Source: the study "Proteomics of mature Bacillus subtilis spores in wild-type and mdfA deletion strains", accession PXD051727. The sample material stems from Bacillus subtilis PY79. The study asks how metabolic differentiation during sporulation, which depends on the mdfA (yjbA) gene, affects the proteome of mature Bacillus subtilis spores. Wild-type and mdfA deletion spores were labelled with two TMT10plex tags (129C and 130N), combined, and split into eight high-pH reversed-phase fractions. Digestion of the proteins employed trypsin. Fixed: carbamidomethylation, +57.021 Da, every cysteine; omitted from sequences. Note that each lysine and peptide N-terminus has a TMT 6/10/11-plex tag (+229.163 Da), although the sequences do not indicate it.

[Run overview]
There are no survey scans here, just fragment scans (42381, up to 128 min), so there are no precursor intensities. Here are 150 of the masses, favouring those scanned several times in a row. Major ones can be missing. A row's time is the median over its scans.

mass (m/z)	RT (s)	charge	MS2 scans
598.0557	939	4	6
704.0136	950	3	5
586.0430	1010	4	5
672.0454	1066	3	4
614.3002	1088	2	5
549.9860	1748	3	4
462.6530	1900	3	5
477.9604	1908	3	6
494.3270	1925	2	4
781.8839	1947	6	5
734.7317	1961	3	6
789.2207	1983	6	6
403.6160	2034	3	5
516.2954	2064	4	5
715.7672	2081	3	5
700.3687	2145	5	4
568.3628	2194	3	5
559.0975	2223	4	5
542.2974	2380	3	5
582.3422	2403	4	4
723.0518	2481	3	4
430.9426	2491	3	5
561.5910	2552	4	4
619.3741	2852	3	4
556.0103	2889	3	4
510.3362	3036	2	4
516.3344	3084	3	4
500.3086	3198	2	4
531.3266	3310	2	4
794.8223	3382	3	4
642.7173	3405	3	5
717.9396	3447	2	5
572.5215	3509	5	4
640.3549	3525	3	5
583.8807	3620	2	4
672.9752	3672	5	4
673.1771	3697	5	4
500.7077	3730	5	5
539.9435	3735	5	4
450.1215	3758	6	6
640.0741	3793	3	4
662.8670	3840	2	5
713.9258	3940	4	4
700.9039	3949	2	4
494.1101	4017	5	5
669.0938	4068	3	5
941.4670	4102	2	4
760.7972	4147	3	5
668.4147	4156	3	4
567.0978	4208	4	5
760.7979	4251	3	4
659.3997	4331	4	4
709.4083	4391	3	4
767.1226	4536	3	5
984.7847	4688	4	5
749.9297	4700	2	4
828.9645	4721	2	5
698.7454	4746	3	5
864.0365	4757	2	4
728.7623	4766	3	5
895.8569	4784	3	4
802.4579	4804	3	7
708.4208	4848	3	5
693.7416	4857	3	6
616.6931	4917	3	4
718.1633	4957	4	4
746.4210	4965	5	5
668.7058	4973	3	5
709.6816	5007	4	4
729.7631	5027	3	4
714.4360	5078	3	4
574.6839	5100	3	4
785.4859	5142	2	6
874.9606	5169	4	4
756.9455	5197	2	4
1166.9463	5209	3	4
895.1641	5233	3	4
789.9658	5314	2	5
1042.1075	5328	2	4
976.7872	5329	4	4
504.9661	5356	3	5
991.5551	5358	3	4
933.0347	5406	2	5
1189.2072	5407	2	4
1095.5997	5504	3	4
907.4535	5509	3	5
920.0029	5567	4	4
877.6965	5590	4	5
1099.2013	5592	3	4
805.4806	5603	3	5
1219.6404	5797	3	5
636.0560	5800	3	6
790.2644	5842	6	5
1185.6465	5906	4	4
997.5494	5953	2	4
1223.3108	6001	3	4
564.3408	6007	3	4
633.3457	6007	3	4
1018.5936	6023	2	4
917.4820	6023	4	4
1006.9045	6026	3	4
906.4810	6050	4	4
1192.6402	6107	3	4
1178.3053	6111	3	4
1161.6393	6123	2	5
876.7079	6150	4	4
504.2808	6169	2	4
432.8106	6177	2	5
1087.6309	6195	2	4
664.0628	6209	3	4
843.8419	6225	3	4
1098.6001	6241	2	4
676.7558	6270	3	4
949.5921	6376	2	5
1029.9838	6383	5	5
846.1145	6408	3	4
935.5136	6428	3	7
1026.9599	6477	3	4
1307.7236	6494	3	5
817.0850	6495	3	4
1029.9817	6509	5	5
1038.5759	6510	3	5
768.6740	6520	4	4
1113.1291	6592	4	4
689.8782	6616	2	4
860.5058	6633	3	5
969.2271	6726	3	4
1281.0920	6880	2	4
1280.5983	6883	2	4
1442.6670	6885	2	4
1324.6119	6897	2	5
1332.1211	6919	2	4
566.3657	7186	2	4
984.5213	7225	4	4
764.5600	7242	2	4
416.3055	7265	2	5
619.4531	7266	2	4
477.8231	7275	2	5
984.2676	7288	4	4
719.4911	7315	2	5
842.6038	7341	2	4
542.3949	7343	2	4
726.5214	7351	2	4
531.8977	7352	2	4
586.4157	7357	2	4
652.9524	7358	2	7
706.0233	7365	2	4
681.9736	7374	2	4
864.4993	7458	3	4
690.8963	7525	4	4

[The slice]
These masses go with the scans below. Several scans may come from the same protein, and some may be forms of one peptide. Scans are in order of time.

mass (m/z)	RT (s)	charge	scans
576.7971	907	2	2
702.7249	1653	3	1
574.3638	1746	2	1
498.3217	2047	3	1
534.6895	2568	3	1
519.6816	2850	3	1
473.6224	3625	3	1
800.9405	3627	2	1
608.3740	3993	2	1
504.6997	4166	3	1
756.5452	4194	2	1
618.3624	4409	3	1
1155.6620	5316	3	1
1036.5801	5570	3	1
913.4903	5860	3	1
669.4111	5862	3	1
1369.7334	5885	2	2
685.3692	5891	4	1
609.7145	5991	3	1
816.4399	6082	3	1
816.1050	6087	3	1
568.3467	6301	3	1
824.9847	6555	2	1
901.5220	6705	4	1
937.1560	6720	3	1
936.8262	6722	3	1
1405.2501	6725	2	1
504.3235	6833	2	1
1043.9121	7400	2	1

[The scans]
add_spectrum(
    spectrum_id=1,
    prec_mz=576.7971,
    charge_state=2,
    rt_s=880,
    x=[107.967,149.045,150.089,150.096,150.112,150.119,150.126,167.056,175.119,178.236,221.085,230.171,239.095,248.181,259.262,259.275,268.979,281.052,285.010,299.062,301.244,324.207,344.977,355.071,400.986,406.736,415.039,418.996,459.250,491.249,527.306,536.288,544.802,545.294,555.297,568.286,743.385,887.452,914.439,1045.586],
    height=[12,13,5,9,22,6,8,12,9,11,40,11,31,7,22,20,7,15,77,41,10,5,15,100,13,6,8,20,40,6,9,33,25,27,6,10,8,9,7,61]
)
Ranked matches: not identified

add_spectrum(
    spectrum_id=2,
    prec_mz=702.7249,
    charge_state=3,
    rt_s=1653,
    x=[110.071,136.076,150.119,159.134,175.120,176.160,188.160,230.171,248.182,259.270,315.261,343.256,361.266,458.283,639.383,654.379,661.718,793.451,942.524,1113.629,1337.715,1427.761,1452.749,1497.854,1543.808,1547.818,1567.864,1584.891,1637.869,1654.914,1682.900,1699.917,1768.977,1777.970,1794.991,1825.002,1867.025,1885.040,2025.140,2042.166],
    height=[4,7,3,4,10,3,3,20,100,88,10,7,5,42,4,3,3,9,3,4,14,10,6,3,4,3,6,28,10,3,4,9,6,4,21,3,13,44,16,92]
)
Ranked matches: no confident match

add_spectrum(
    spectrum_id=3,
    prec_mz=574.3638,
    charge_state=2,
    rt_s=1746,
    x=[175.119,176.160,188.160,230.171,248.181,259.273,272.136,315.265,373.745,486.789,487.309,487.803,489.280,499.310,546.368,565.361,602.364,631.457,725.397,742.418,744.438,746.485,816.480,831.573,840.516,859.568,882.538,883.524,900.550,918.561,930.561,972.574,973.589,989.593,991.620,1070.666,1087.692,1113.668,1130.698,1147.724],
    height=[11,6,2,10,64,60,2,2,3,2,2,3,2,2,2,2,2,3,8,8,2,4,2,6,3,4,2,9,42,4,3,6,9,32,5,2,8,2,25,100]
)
Ranked matches: unknown

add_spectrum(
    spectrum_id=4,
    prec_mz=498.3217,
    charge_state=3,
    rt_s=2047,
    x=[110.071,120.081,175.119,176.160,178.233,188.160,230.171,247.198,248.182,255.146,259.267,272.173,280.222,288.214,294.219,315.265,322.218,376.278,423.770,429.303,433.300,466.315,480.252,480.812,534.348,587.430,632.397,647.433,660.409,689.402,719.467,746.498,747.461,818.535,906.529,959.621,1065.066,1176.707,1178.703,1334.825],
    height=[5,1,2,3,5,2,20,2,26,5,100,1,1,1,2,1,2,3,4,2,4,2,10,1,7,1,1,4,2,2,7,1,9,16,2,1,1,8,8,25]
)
Ranked matches:
1) KCVITGK | 99%
Marked peaks:
mz,ion
376.278,y1
433.300,y2
534.348,y3
647.433,y4
746.498,y5
906.529,y6
587.430,b1
294.219,b1^2
747.461,b2
423.770,b3^2
959.621,b4
719.467,a2
818.535,a3
230.171,intact tag

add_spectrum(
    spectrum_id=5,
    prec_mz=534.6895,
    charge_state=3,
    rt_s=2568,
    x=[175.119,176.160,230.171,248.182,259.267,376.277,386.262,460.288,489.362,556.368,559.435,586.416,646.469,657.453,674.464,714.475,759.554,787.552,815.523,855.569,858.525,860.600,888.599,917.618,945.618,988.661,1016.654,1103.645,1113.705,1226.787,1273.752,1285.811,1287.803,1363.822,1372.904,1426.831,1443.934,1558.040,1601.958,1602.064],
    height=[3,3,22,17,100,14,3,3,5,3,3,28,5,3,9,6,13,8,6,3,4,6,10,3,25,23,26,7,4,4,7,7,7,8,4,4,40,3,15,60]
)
Ranked matches:
1) KSLTGAPIK | 99%
Marked peaks:
mz,ion
376.277,y1
489.362,y2
586.416,y3
657.453,y4
714.475,y5
815.523,y6
674.464,b2
787.552,b3
888.599,b4
945.618,b5
1016.654,b6
1113.705,b7
1226.787,b8
559.435,a1
646.469,a2
759.554,a3
860.600,a4
917.618,a5
988.661,a6
1602.064,precursor
230.171,intact tag

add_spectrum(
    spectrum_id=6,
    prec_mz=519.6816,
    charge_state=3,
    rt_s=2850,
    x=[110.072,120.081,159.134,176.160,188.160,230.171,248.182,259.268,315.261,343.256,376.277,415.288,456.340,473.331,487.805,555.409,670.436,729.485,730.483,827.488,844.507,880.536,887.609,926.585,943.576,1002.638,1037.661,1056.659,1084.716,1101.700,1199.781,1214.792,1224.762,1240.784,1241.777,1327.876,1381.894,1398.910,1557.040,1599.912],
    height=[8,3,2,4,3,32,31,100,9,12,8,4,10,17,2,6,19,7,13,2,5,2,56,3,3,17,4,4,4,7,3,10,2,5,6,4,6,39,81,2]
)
Ranked matches:
1) ILVN(deam)GKPK | 99%
Marked peaks:
mz,ion
376.277,y1
473.331,y2
887.609,y4
1002.638,y5
1101.700,y6
1214.792,y7
343.256,b1
456.340,b2
555.409,b3
670.436,b4
1084.716,b6
315.261,a1
1557.040,precursor
230.171,intact tag

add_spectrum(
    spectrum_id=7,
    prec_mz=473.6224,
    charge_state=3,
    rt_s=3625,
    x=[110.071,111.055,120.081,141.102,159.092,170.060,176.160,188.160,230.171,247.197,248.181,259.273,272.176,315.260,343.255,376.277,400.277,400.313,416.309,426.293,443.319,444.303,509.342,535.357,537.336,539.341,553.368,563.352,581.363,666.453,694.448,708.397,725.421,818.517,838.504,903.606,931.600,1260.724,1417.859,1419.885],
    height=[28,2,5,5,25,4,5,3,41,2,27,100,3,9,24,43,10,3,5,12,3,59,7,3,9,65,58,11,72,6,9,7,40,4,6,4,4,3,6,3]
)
Ranked matches:
1) LTHLWYK | 99%
Marked peaks:
mz,ion
376.277,y1
539.341,y2
725.421,y3
838.504,y4
343.255,b1
444.303,b2
581.363,b3
694.448,b4
708.397,y3-17
426.293,b2-18
563.352,b3-18
315.260,a1
416.309,a2
553.368,a3
666.453,a4
110.071,imm H
159.092,imm W
230.171,intact tag

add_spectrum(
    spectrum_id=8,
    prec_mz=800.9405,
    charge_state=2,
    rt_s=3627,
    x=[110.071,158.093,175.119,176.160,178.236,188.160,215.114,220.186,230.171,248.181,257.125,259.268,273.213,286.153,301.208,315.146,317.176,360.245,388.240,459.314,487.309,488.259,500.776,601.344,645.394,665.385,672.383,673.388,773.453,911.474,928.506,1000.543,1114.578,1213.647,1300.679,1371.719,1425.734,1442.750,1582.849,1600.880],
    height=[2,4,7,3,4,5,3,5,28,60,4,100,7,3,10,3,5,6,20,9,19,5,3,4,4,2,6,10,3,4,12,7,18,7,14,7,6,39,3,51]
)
Ranked matches:
1) ASVWQQALGGAAGR | 99%
Marked peaks:
mz,ion
175.119,y1
488.259,y6
601.344,y7
672.383,y8
928.506,y10
1114.578,y11
1213.647,y12
1300.679,y13
301.208,b1
388.240,b2
487.309,b3
673.388,b4
1000.543,b7
158.093,y1-17
215.114,y2-17
286.153,y3-17
911.474,y10-17
273.213,a1
360.245,a2
459.314,a3
645.394,a4
1600.880,precursor
257.125,internal GGAA
230.171,intact tag

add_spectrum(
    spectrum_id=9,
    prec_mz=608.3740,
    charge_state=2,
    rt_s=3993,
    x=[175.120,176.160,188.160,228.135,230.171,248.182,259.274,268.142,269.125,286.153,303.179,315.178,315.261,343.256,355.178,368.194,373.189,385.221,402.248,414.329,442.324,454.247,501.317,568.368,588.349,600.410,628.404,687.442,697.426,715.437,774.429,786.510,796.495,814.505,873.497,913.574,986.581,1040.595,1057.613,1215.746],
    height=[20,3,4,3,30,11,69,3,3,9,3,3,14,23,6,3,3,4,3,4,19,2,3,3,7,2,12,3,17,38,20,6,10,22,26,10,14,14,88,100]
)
Ranked matches:
1) LVWSVVQR | 99%
Marked peaks:
mz,ion
175.120,y1
303.179,y2
402.248,y3
501.317,y4
588.349,y5
774.429,y6
873.497,y7
343.256,b1
442.324,b2
628.404,b3
715.437,b4
814.505,b5
913.574,b6
286.153,y2-17
385.221,y3-17
697.426,b4-18
796.495,b5-18
315.261,a1
414.329,a2
600.410,a3
687.442,a4
786.510,a5
1215.746,precursor
228.135,internal VQ
355.178,internal VWS-18
373.189,internal VWS
230.171,intact tag

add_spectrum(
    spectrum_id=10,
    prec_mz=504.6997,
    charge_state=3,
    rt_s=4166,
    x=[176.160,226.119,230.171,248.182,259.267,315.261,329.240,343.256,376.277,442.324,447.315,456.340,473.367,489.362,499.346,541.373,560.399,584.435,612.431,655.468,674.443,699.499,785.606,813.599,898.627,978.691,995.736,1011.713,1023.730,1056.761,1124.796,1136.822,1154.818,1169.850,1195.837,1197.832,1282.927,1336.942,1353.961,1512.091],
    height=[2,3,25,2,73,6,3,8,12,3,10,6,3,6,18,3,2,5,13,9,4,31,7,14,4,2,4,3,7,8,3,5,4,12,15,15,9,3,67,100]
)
Ranked matches:
1) LLKPLLK | 99%
Marked peaks:
mz,ion
376.277,y1
489.362,y2
699.499,y4
1056.761,y5
1169.850,y6
343.256,b1
456.340,b2
813.599,b3
1023.730,b5
1136.822,b6
584.435,y3-18
447.315,b4-17^2
560.399,b6-17^2
315.261,a1
785.606,a3
995.736,a5
1512.091,precursor
230.171,intact tag

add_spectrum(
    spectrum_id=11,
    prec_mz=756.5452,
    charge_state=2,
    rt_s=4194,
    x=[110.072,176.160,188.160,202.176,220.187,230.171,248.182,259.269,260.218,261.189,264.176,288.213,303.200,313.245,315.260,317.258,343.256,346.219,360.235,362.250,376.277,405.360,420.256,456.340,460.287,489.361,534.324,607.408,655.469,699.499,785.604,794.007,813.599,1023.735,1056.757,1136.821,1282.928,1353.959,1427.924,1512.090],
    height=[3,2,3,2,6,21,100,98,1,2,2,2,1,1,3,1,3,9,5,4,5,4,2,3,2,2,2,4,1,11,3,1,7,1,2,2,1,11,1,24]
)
Same neutral mass as scan 10, in a different charge state and at about the same time. The peaks in common include that scan's b2, b3, b5, b6, y1, y2, y4 and y5.
Ranked matches:
1) LLKPLLK | 90%
Marked peaks:
mz,ion
376.277,y1
489.361,y2
699.499,y4
1056.757,y5
343.256,b1
456.340,b2
813.599,b3
1023.735,b5
1136.821,b6
315.260,a1
785.604,a3
1512.090,precursor
230.171,intact tag

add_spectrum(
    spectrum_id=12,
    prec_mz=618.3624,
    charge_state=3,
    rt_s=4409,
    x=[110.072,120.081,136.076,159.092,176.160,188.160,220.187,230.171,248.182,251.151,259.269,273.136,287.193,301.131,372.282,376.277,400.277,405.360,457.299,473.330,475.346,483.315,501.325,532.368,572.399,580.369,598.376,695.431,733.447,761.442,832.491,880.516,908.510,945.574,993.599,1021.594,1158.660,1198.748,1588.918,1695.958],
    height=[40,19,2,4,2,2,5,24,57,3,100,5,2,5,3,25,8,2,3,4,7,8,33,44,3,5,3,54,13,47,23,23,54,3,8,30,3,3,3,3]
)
Ranked matches:
1) GLTPYFLHYGVK | 99%
Marked peaks:
mz,ion
376.277,y1
475.346,y2
532.368,y3
695.431,y4
832.491,y5
945.574,y6
287.193,b1
400.277,b2
501.325,b3
598.376,b4
761.442,b5
908.510,b6
1021.594,b7
1158.660,b8
483.315,b3-18
580.369,b4-18
372.282,a2
473.330,a3
733.447,a5
880.516,a6
993.599,a7
251.151,internal LH
273.136,internal HY-28
301.131,internal HY
110.072,imm H
120.081,imm F
136.076,imm Y
230.171,intact tag

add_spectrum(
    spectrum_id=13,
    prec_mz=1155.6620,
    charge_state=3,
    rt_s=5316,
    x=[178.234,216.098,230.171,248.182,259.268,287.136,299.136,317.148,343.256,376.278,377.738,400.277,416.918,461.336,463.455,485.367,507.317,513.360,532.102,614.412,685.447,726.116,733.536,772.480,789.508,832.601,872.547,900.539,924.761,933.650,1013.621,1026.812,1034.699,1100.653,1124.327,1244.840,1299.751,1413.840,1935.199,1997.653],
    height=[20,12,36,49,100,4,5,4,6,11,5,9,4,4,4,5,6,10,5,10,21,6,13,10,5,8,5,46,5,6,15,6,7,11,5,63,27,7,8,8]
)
Ranked matches:
1) LGLTASQISQALM(ox)SQTSQEPLTTVKK via the M+1 peak | 98%
Marked peaks:
mz,ion
376.278,y1
733.536,y2
832.601,y3
933.650,y4
1034.699,y5
1244.840,y7
343.256,b1
400.277,b2
513.360,b3
614.412,b4
685.447,b5
772.480,b6
900.539,b7
1013.621,b8
1100.653,b9
1299.751,b11
485.367,a3
872.547,a7
216.098,internal SQ
287.136,internal ASQ
299.136,internal SQT-18
317.148,internal SQT
230.171,intact tag

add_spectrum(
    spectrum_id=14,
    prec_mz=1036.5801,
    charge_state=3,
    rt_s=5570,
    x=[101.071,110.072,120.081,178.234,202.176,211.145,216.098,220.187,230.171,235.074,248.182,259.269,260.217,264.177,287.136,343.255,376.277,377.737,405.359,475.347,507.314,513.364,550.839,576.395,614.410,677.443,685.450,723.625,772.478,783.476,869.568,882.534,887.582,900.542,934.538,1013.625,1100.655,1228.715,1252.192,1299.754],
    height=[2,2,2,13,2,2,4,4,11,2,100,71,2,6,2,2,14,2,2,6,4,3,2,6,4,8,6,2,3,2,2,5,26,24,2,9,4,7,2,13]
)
Ranked matches:
1) LGLTASQISQALM(ox)SQTSQEPLTTVK via the M+1 peak | 98%
Marked peaks:
mz,ion
376.277,y1
475.347,y2
576.395,y3
677.443,y4
887.582,y6
343.255,b1
513.364,b3
614.410,b4
685.450,b5
772.478,b6
900.542,b7
1013.625,b8
1100.655,b9
1228.715,b10
1299.754,b11
869.568,y6-18
882.534,b7-18
287.136,internal ASQ
101.071,imm Q
230.171,intact tag

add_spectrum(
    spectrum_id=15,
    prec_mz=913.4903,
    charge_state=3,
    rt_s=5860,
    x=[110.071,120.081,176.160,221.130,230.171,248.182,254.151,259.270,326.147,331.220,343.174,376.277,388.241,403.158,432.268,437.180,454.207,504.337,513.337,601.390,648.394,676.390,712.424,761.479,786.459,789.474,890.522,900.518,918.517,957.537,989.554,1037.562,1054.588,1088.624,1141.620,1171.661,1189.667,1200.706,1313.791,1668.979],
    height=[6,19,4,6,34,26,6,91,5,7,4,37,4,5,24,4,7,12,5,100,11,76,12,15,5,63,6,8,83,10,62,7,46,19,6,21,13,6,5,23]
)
Ranked matches:
1) TTPFIEAVTFFNSPGGNQPQK | 99%
Marked peaks:
mz,ion
376.277,y1
504.337,y2
601.390,y3
900.518,y6
957.537,y7
1054.588,y8
1141.620,y9
331.220,b1
432.268,b2
676.390,b4
789.474,b5
918.517,b6
989.554,b7
1088.624,b8
1189.667,b9
712.424,y4-17
1037.562,y8-17
1171.661,b9-18
648.394,a4
761.479,a5
890.522,a6
326.147,internal PGGN
454.207,internal PGGNQ
120.081,imm F
230.171,intact tag

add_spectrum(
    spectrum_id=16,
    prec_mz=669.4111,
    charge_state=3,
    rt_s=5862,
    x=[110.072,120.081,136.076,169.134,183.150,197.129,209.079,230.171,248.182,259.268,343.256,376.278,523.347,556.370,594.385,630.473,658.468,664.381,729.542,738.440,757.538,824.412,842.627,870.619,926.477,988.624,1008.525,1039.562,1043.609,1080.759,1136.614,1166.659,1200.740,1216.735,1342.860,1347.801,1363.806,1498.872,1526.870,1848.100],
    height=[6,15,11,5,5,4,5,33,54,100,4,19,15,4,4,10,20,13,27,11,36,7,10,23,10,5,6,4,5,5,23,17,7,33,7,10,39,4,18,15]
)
Ranked matches:
1) KAVLPIFDQIFTR | 99%
Marked peaks:
mz,ion
664.381,y5
926.477,y7
1039.562,y8
1136.614,y9
658.468,b2
757.538,b3
870.619,b4
1080.759,b6
1342.860,b8
630.473,a2
729.542,a3
842.627,a4
120.081,imm F
230.171,intact tag

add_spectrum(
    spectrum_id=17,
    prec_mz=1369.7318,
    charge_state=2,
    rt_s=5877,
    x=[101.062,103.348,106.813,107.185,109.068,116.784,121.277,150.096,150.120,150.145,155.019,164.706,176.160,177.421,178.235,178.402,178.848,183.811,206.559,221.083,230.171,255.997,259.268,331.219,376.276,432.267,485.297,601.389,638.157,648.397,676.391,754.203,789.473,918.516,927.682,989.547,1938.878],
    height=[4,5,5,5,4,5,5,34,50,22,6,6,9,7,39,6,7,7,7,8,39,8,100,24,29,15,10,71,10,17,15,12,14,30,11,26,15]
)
Same neutral mass as scan 15, in a different charge state and at about the same time. Recurring here: scan 15's b1, b2, b4, b5, b6, b7, y1 and y3.
Ranked matches:
1) TTPFIEAVTFFNSPGGNQPQK | 90%
Marked peaks:
mz,ion
376.276,y1
601.389,y3
331.219,b1
432.267,b2
676.391,b4
789.473,b5
918.516,b6
989.547,b7
648.397,a4
230.171,intact tag

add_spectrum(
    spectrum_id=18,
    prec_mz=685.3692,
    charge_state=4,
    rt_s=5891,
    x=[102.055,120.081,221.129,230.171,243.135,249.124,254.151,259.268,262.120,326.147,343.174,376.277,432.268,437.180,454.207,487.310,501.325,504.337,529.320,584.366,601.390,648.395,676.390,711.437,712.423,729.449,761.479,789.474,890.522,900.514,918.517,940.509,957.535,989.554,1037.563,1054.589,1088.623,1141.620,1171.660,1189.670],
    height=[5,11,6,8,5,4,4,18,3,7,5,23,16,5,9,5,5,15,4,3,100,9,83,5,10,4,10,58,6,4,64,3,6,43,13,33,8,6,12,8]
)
Same neutral mass as scan 17, at another charge and at about the same time. Recurring here: that scan's b2, b4, b5, b6, b7, y1 and y3.
Ranked matches:
1) TTPFIEAVTFFNSPGGNQPQK | 99%
Marked peaks:
mz,ion
376.277,y1
504.337,y2
601.390,y3
729.449,y4
900.514,y6
957.535,y7
1054.589,y8
1141.620,y9
432.268,b2
529.320,b3
676.390,b4
789.474,b5
918.517,b6
989.554,b7
1088.623,b8
1189.670,b9
487.310,y2-17
584.366,y3-17
711.437,y4-18
712.423,y4-17
940.509,y7-17
1037.563,y8-17
1171.660,b9-18
501.325,a3
648.395,a4
761.479,a5
890.522,a6
221.129,internal TF-28
243.135,internal IE
249.124,internal TF
262.120,internal FN
326.147,internal PGGN
454.207,internal PGGNQ
102.055,imm E
120.081,imm F
230.171,intact tag

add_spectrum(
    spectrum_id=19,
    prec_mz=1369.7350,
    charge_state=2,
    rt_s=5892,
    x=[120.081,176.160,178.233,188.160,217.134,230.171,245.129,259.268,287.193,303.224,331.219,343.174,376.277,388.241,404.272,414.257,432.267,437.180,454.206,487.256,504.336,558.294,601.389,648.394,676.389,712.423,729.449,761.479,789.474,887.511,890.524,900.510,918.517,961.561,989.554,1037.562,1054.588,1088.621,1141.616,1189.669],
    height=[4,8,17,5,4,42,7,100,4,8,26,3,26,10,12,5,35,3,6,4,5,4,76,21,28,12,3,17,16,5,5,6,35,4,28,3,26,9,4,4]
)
Same neutral mass as scan 15, at another charge. Shared peaks include that scan's b8, b9, y1, y2, y3, y6, y8 and y9.
Ranked matches:
1) TTPFIEAVTFFNSPGGNQPQK | 99%
Marked peaks:
mz,ion
376.277,y1
504.336,y2
601.389,y3
729.449,y4
900.510,y6
1054.588,y8
1141.616,y9
331.219,b1
432.267,b2
676.389,b4
789.474,b5
918.517,b6
989.554,b7
1088.621,b8
1189.669,b9
712.423,y4-17
1037.562,y8-17
414.257,b2-18
303.224,a1
404.272,a2
648.394,a4
761.479,a5
890.524,a6
961.561,a7
217.134,internal PF-28
245.129,internal PF
454.206,internal PGGNQ
487.256,internal PFIE
558.294,internal PFIEA
120.081,imm F
230.171,intact tag

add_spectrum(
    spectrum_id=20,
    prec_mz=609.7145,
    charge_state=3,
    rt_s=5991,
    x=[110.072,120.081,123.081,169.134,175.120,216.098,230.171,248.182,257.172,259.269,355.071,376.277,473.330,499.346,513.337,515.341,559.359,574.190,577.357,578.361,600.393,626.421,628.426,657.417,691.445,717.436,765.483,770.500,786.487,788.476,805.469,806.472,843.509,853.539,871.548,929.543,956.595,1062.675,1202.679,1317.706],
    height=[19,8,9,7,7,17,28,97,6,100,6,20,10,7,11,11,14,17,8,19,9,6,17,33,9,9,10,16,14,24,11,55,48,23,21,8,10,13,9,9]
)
Ranked matches:
1) VGLTGLTLGGGIGLLTR | 99%
Marked peaks:
mz,ion
175.120,y1
559.359,y5
786.487,y8
843.509,y9
956.595,y10
499.346,b3
600.393,b4
657.417,b5
770.500,b6
871.548,b7
577.357,y12-17^2
853.539,b7-18
230.171,intact tag

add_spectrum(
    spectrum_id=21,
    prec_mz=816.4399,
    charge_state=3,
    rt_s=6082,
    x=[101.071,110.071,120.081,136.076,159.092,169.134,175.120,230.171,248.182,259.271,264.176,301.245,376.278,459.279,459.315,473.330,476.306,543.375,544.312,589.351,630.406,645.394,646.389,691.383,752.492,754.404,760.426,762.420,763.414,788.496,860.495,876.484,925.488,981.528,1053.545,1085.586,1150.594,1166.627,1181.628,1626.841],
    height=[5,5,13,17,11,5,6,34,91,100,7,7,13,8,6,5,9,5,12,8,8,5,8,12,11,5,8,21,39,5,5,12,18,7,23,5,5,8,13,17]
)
Ranked matches:
1) WQFAYQLVQAVQQHNLSR via the M+2 peak | 95%
Marked peaks:
mz,ion
175.120,y1
754.404,y6
981.528,y8
544.312,b2
691.383,b3
762.420,b4
925.488,b5
1053.545,b6
1166.627,b7
101.071,imm Q
110.071,imm H
120.081,imm F
136.076,imm Y
159.092,imm W
230.171,intact tag

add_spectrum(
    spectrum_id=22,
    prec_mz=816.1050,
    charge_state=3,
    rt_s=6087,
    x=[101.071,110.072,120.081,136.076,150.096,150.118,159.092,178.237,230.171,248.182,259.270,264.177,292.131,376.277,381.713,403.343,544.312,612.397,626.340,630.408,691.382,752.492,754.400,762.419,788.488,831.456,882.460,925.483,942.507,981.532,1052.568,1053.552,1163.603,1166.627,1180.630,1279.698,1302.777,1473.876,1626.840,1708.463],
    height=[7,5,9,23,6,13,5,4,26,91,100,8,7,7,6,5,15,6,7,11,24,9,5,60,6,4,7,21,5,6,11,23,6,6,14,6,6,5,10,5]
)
Ranked matches:
1) WQFAYQLVQAVQQHNLSR via the M+1 peak | 99%
Marked peaks:
mz,ion
626.340,y5
754.400,y6
882.460,y7
981.532,y8
1052.568,y9
1180.630,y10
1279.698,y11
544.312,b2
691.382,b3
762.419,b4
925.483,b5
1053.552,b6
1166.627,b7
1163.603,y10-17
942.507,y16-18^2
292.131,internal YQ
101.071,imm Q
110.072,imm H
120.081,imm F
136.076,imm Y
159.092,imm W
230.171,intact tag

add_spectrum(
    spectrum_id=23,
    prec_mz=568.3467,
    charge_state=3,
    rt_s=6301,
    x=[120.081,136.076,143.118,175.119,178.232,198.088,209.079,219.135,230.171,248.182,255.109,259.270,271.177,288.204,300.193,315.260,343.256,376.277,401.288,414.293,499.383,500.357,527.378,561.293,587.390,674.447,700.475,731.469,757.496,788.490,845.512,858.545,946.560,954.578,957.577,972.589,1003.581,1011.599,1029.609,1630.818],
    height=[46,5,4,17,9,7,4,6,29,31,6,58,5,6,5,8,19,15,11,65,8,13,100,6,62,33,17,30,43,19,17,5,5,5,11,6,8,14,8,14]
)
Ranked matches:
1) IAIFGGGTGLSVLLR | 90%
Marked peaks:
mz,ion
175.119,y1
288.204,y2
401.288,y3
500.357,y4
587.390,y5
700.475,y6
757.496,y7
858.545,y8
972.589,y10
1029.609,y11
343.256,b1
414.293,b2
527.378,b3
674.447,b4
731.469,b5
788.490,b6
845.512,b7
946.560,b8
1003.581,b9
271.177,y2-17
954.578,y10-18
1011.599,y11-18
315.260,a1
499.383,a3
300.193,internal LSV
120.081,imm F
230.171,intact tag

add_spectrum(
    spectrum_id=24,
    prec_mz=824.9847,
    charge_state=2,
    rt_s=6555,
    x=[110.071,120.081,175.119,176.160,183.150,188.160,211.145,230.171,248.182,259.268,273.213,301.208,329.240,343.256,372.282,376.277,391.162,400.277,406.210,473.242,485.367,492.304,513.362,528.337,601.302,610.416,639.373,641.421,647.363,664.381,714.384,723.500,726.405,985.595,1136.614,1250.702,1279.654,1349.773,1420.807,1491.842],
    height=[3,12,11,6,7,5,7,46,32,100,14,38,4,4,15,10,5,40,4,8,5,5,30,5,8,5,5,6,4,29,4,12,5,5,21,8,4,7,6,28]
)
Against scan 16, the neutral mass is about 357.26 Da lighter. Shared peaks include scan 16's y5 and y9. Shifted by that mass: that scan's b2 to 301.208 (b1 here), b3 to 400.277 (b2 here), b4 to 513.362 (b3 here), b6 to 723.500 (b5 here), b8 to 985.595 (b7 here).
Ranked matches:
1) AVLPIFDQIFTR | 99%
Marked peaks:
mz,ion
175.119,y1
664.381,y5
1136.614,y9
301.208,b1
400.277,b2
513.362,b3
610.416,b4
723.500,b5
985.595,b7
406.210,y3-17
273.213,a1
372.282,a2
485.367,a3
183.150,internal LP-28
211.145,internal LP
391.162,internal FDQ
473.242,internal PIFD
601.302,internal PIFDQ
714.384,internal PIFDQI
120.081,imm F
230.171,intact tag

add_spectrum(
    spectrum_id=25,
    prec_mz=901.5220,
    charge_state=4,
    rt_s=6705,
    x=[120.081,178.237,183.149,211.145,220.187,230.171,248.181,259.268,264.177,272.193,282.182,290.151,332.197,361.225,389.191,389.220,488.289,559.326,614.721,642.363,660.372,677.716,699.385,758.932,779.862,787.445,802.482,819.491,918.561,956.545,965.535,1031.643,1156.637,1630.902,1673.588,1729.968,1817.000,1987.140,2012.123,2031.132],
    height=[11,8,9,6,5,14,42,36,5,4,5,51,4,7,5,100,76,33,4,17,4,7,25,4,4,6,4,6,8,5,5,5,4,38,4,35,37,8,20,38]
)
Ranked matches: unknown

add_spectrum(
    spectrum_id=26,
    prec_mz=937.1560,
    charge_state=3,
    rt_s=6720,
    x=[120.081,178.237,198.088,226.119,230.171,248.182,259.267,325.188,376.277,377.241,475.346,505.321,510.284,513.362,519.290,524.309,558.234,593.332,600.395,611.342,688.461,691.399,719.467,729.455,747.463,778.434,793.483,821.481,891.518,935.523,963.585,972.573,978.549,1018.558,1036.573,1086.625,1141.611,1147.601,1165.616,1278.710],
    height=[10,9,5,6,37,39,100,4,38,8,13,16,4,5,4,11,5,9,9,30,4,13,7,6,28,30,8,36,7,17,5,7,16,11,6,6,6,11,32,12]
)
Ranked matches:
1) FFSPINTEIFN(deam)QYSISWEK | 50%
2) FFSPINTEIFNQYSISWEK via the M+1 peak | 25%
3) FFSPINTEIFNQ(deam)YSISWEK | 10%
The extra dalton could be deamidation or an isotope peak.
Marked peaks, taking the likeliest candidate:
mz,ion
376.277,y1
505.321,y2
691.399,y3
778.434,y4
891.518,y5
978.549,y6
1141.611,y7
377.241,b1
524.309,b2
611.342,b3
821.481,b5
935.523,b6
1036.573,b7
1165.616,b8
1278.710,b9
593.332,b3-18
1018.558,b7-18
1147.601,b8-18
793.483,a5
325.188,internal PIN
120.081,imm F
230.171,intact tag

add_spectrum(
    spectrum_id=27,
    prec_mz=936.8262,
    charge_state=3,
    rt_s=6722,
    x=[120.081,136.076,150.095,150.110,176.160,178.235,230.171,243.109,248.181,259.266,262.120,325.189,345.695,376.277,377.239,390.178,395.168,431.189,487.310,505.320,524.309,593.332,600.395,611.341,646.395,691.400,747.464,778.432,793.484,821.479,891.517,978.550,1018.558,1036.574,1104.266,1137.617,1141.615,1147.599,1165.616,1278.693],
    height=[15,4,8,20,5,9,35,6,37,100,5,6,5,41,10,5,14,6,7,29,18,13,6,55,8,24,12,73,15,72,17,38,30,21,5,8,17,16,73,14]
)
Ranked matches:
1) FFSPINTEIFNQYSISWEK | 99%
Marked peaks:
mz,ion
376.277,y1
505.320,y2
691.400,y3
778.432,y4
891.517,y5
978.550,y6
1141.615,y7
377.239,b1
524.309,b2
611.341,b3
821.479,b5
1036.574,b7
1165.616,b8
1278.693,b9
487.310,y2-18
593.332,b3-18
1018.558,b7-18
1147.599,b8-18
793.484,a5
1137.617,a8
243.109,internal NQ
262.120,internal FN
325.189,internal PIN
390.178,internal FNQ
120.081,imm F
136.076,imm Y
230.171,intact tag

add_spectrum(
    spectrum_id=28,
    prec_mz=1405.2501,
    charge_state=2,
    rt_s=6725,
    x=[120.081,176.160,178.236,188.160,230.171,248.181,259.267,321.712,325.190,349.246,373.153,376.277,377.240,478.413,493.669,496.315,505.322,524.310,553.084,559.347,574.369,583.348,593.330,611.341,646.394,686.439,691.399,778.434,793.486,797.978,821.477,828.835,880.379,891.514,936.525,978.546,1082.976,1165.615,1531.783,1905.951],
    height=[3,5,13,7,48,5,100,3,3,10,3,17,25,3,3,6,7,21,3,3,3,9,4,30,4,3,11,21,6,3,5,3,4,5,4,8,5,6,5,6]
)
Ranked matches:
1) FFSPINTEIFNQYSISWEK via the M+1 peak | 55%
2) FFSPINTEIFN(deam)QYSISWEK | 25%
3) FFSPINTEIFNQ(deam)YSISWEK | 10%
The extra dalton could be deamidation or an isotope peak.
Marked peaks, taking the likeliest candidate:
mz,ion
376.277,y1
505.322,y2
691.399,y3
778.434,y4
891.514,y5
978.546,y6
377.240,b1
524.310,b2
611.341,b3
821.477,b5
1165.615,b8
593.330,b3-18
349.246,a1
496.315,a2
583.348,a3
793.486,a5
325.190,internal PIN
120.081,imm F
230.171,intact tag

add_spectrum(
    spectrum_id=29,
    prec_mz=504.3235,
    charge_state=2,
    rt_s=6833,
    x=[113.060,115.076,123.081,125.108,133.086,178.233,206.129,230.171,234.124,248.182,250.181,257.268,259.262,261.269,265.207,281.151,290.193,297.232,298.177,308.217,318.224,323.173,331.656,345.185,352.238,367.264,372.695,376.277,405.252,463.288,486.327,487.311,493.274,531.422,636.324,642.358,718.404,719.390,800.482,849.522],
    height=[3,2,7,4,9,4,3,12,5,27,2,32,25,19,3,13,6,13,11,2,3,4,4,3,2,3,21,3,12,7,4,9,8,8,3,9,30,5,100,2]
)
Ranked matches: no confident match

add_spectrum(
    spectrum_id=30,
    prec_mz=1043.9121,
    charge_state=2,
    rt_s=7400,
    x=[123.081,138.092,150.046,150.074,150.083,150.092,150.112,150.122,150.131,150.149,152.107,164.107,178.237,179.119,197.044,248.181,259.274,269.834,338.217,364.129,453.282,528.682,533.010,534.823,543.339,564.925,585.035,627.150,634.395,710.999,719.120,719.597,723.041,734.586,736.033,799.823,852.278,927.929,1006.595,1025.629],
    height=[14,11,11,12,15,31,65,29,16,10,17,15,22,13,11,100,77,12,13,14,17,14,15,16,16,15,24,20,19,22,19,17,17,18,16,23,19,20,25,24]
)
Ranked matches: no peptide assigned

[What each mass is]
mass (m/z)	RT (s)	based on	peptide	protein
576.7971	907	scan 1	unassigned	-
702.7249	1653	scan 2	unassigned	-
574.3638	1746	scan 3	unassigned	-
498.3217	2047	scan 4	KCVITGK	rpmB
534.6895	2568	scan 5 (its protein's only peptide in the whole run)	KSLTGAPIK	swrC (rests on one peptide)
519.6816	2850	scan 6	ILVN(deam)GKPK	rpmB
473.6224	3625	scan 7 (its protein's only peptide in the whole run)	LTHLWYK	sigE (rests on one peptide)
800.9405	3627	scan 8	ASVWQQALGGAAGR	ygaK
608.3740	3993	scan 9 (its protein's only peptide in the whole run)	LVWSVVQR	sigF (rests on one peptide)
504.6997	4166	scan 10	LLKPLLK	ygaK
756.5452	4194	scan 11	LLKPLLK	ygaK
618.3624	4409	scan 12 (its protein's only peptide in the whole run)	GLTPYFLHYGVK	yukC (rests on one peptide)
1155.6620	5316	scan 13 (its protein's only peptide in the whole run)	LGLTASQISQALM(ox)SQTSQEPLTTVKK via the M+1 peak	swrC (rests on one peptide)
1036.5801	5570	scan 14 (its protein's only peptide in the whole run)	LGLTASQISQALM(ox)SQTSQEPLTTVK via the M+1 peak	swrC (rests on one peptide)
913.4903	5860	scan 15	TTPFIEAVTFFNSPGGNQPQK	ygaK
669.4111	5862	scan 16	KAVLPIFDQIFTR	mutS
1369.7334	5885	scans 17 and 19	TTPFIEAVTFFNSPGGNQPQK	ygaK
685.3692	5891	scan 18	TTPFIEAVTFFNSPGGNQPQK	ygaK
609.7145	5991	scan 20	VGLTGLTLGGGIGLLTR	ygaK
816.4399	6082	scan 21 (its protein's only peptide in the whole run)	WQFAYQLVQAVQQHNLSR via the M+2 peak	yukC (rests on one peptide)
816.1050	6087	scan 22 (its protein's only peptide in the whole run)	WQFAYQLVQAVQQHNLSR via the M+1 peak	yukC (rests on one peptide)
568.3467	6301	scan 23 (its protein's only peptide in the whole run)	IAIFGGGTGLSVLLR	mgfK (rests on one peptide)
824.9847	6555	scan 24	AVLPIFDQIFTR	mutS
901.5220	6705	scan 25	unassigned	-
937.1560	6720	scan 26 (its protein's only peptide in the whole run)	FFSPINTEIFN(deam)QYSISWEK (uncertain)	rsbRA (rests on one peptide)
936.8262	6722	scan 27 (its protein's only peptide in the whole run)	FFSPINTEIFNQYSISWEK	rsbRA (rests on one peptide)
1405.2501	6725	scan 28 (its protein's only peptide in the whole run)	FFSPINTEIFNQYSISWEK via the M+1 peak (uncertain)	rsbRA (rests on one peptide)
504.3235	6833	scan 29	unassigned	-
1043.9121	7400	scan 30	unassigned	-

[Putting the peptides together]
- Scans 4 and 6: 2 peptides of Large ribosomal subunit protein bL28 (rpmB, P37807). These scans cover residues 4-10 and 38-45 of its 62 residues.
- Scans 5, 13 and 14: 3 peptides of Swarming motility protein SwrC (swrC, O31501). These scans cover residues 527-535 and 748-773 of its 1052 residues.
- Scans 8, 10, 11, 15, 17, 18, 19 and 20: 4 peptides of Uncharacterized FAD-linked oxidoreductase YgaK (ygaK, Q796Y5). These scans cover residues 127-143, 267-273, 284-304 and 336-349 of its 451 residues.
- Scans 12, 21 and 22: 2 peptides of ESX secretion system protein YukC (yukC, P71070). These scans cover residues 87-104 and 119-130 of its 451 residues.
- Scans 16 and 24: 2 peptides of DNA mismatch repair protein MutS (mutS, P49849). These scans cover residues 632-644 of its 858 residues.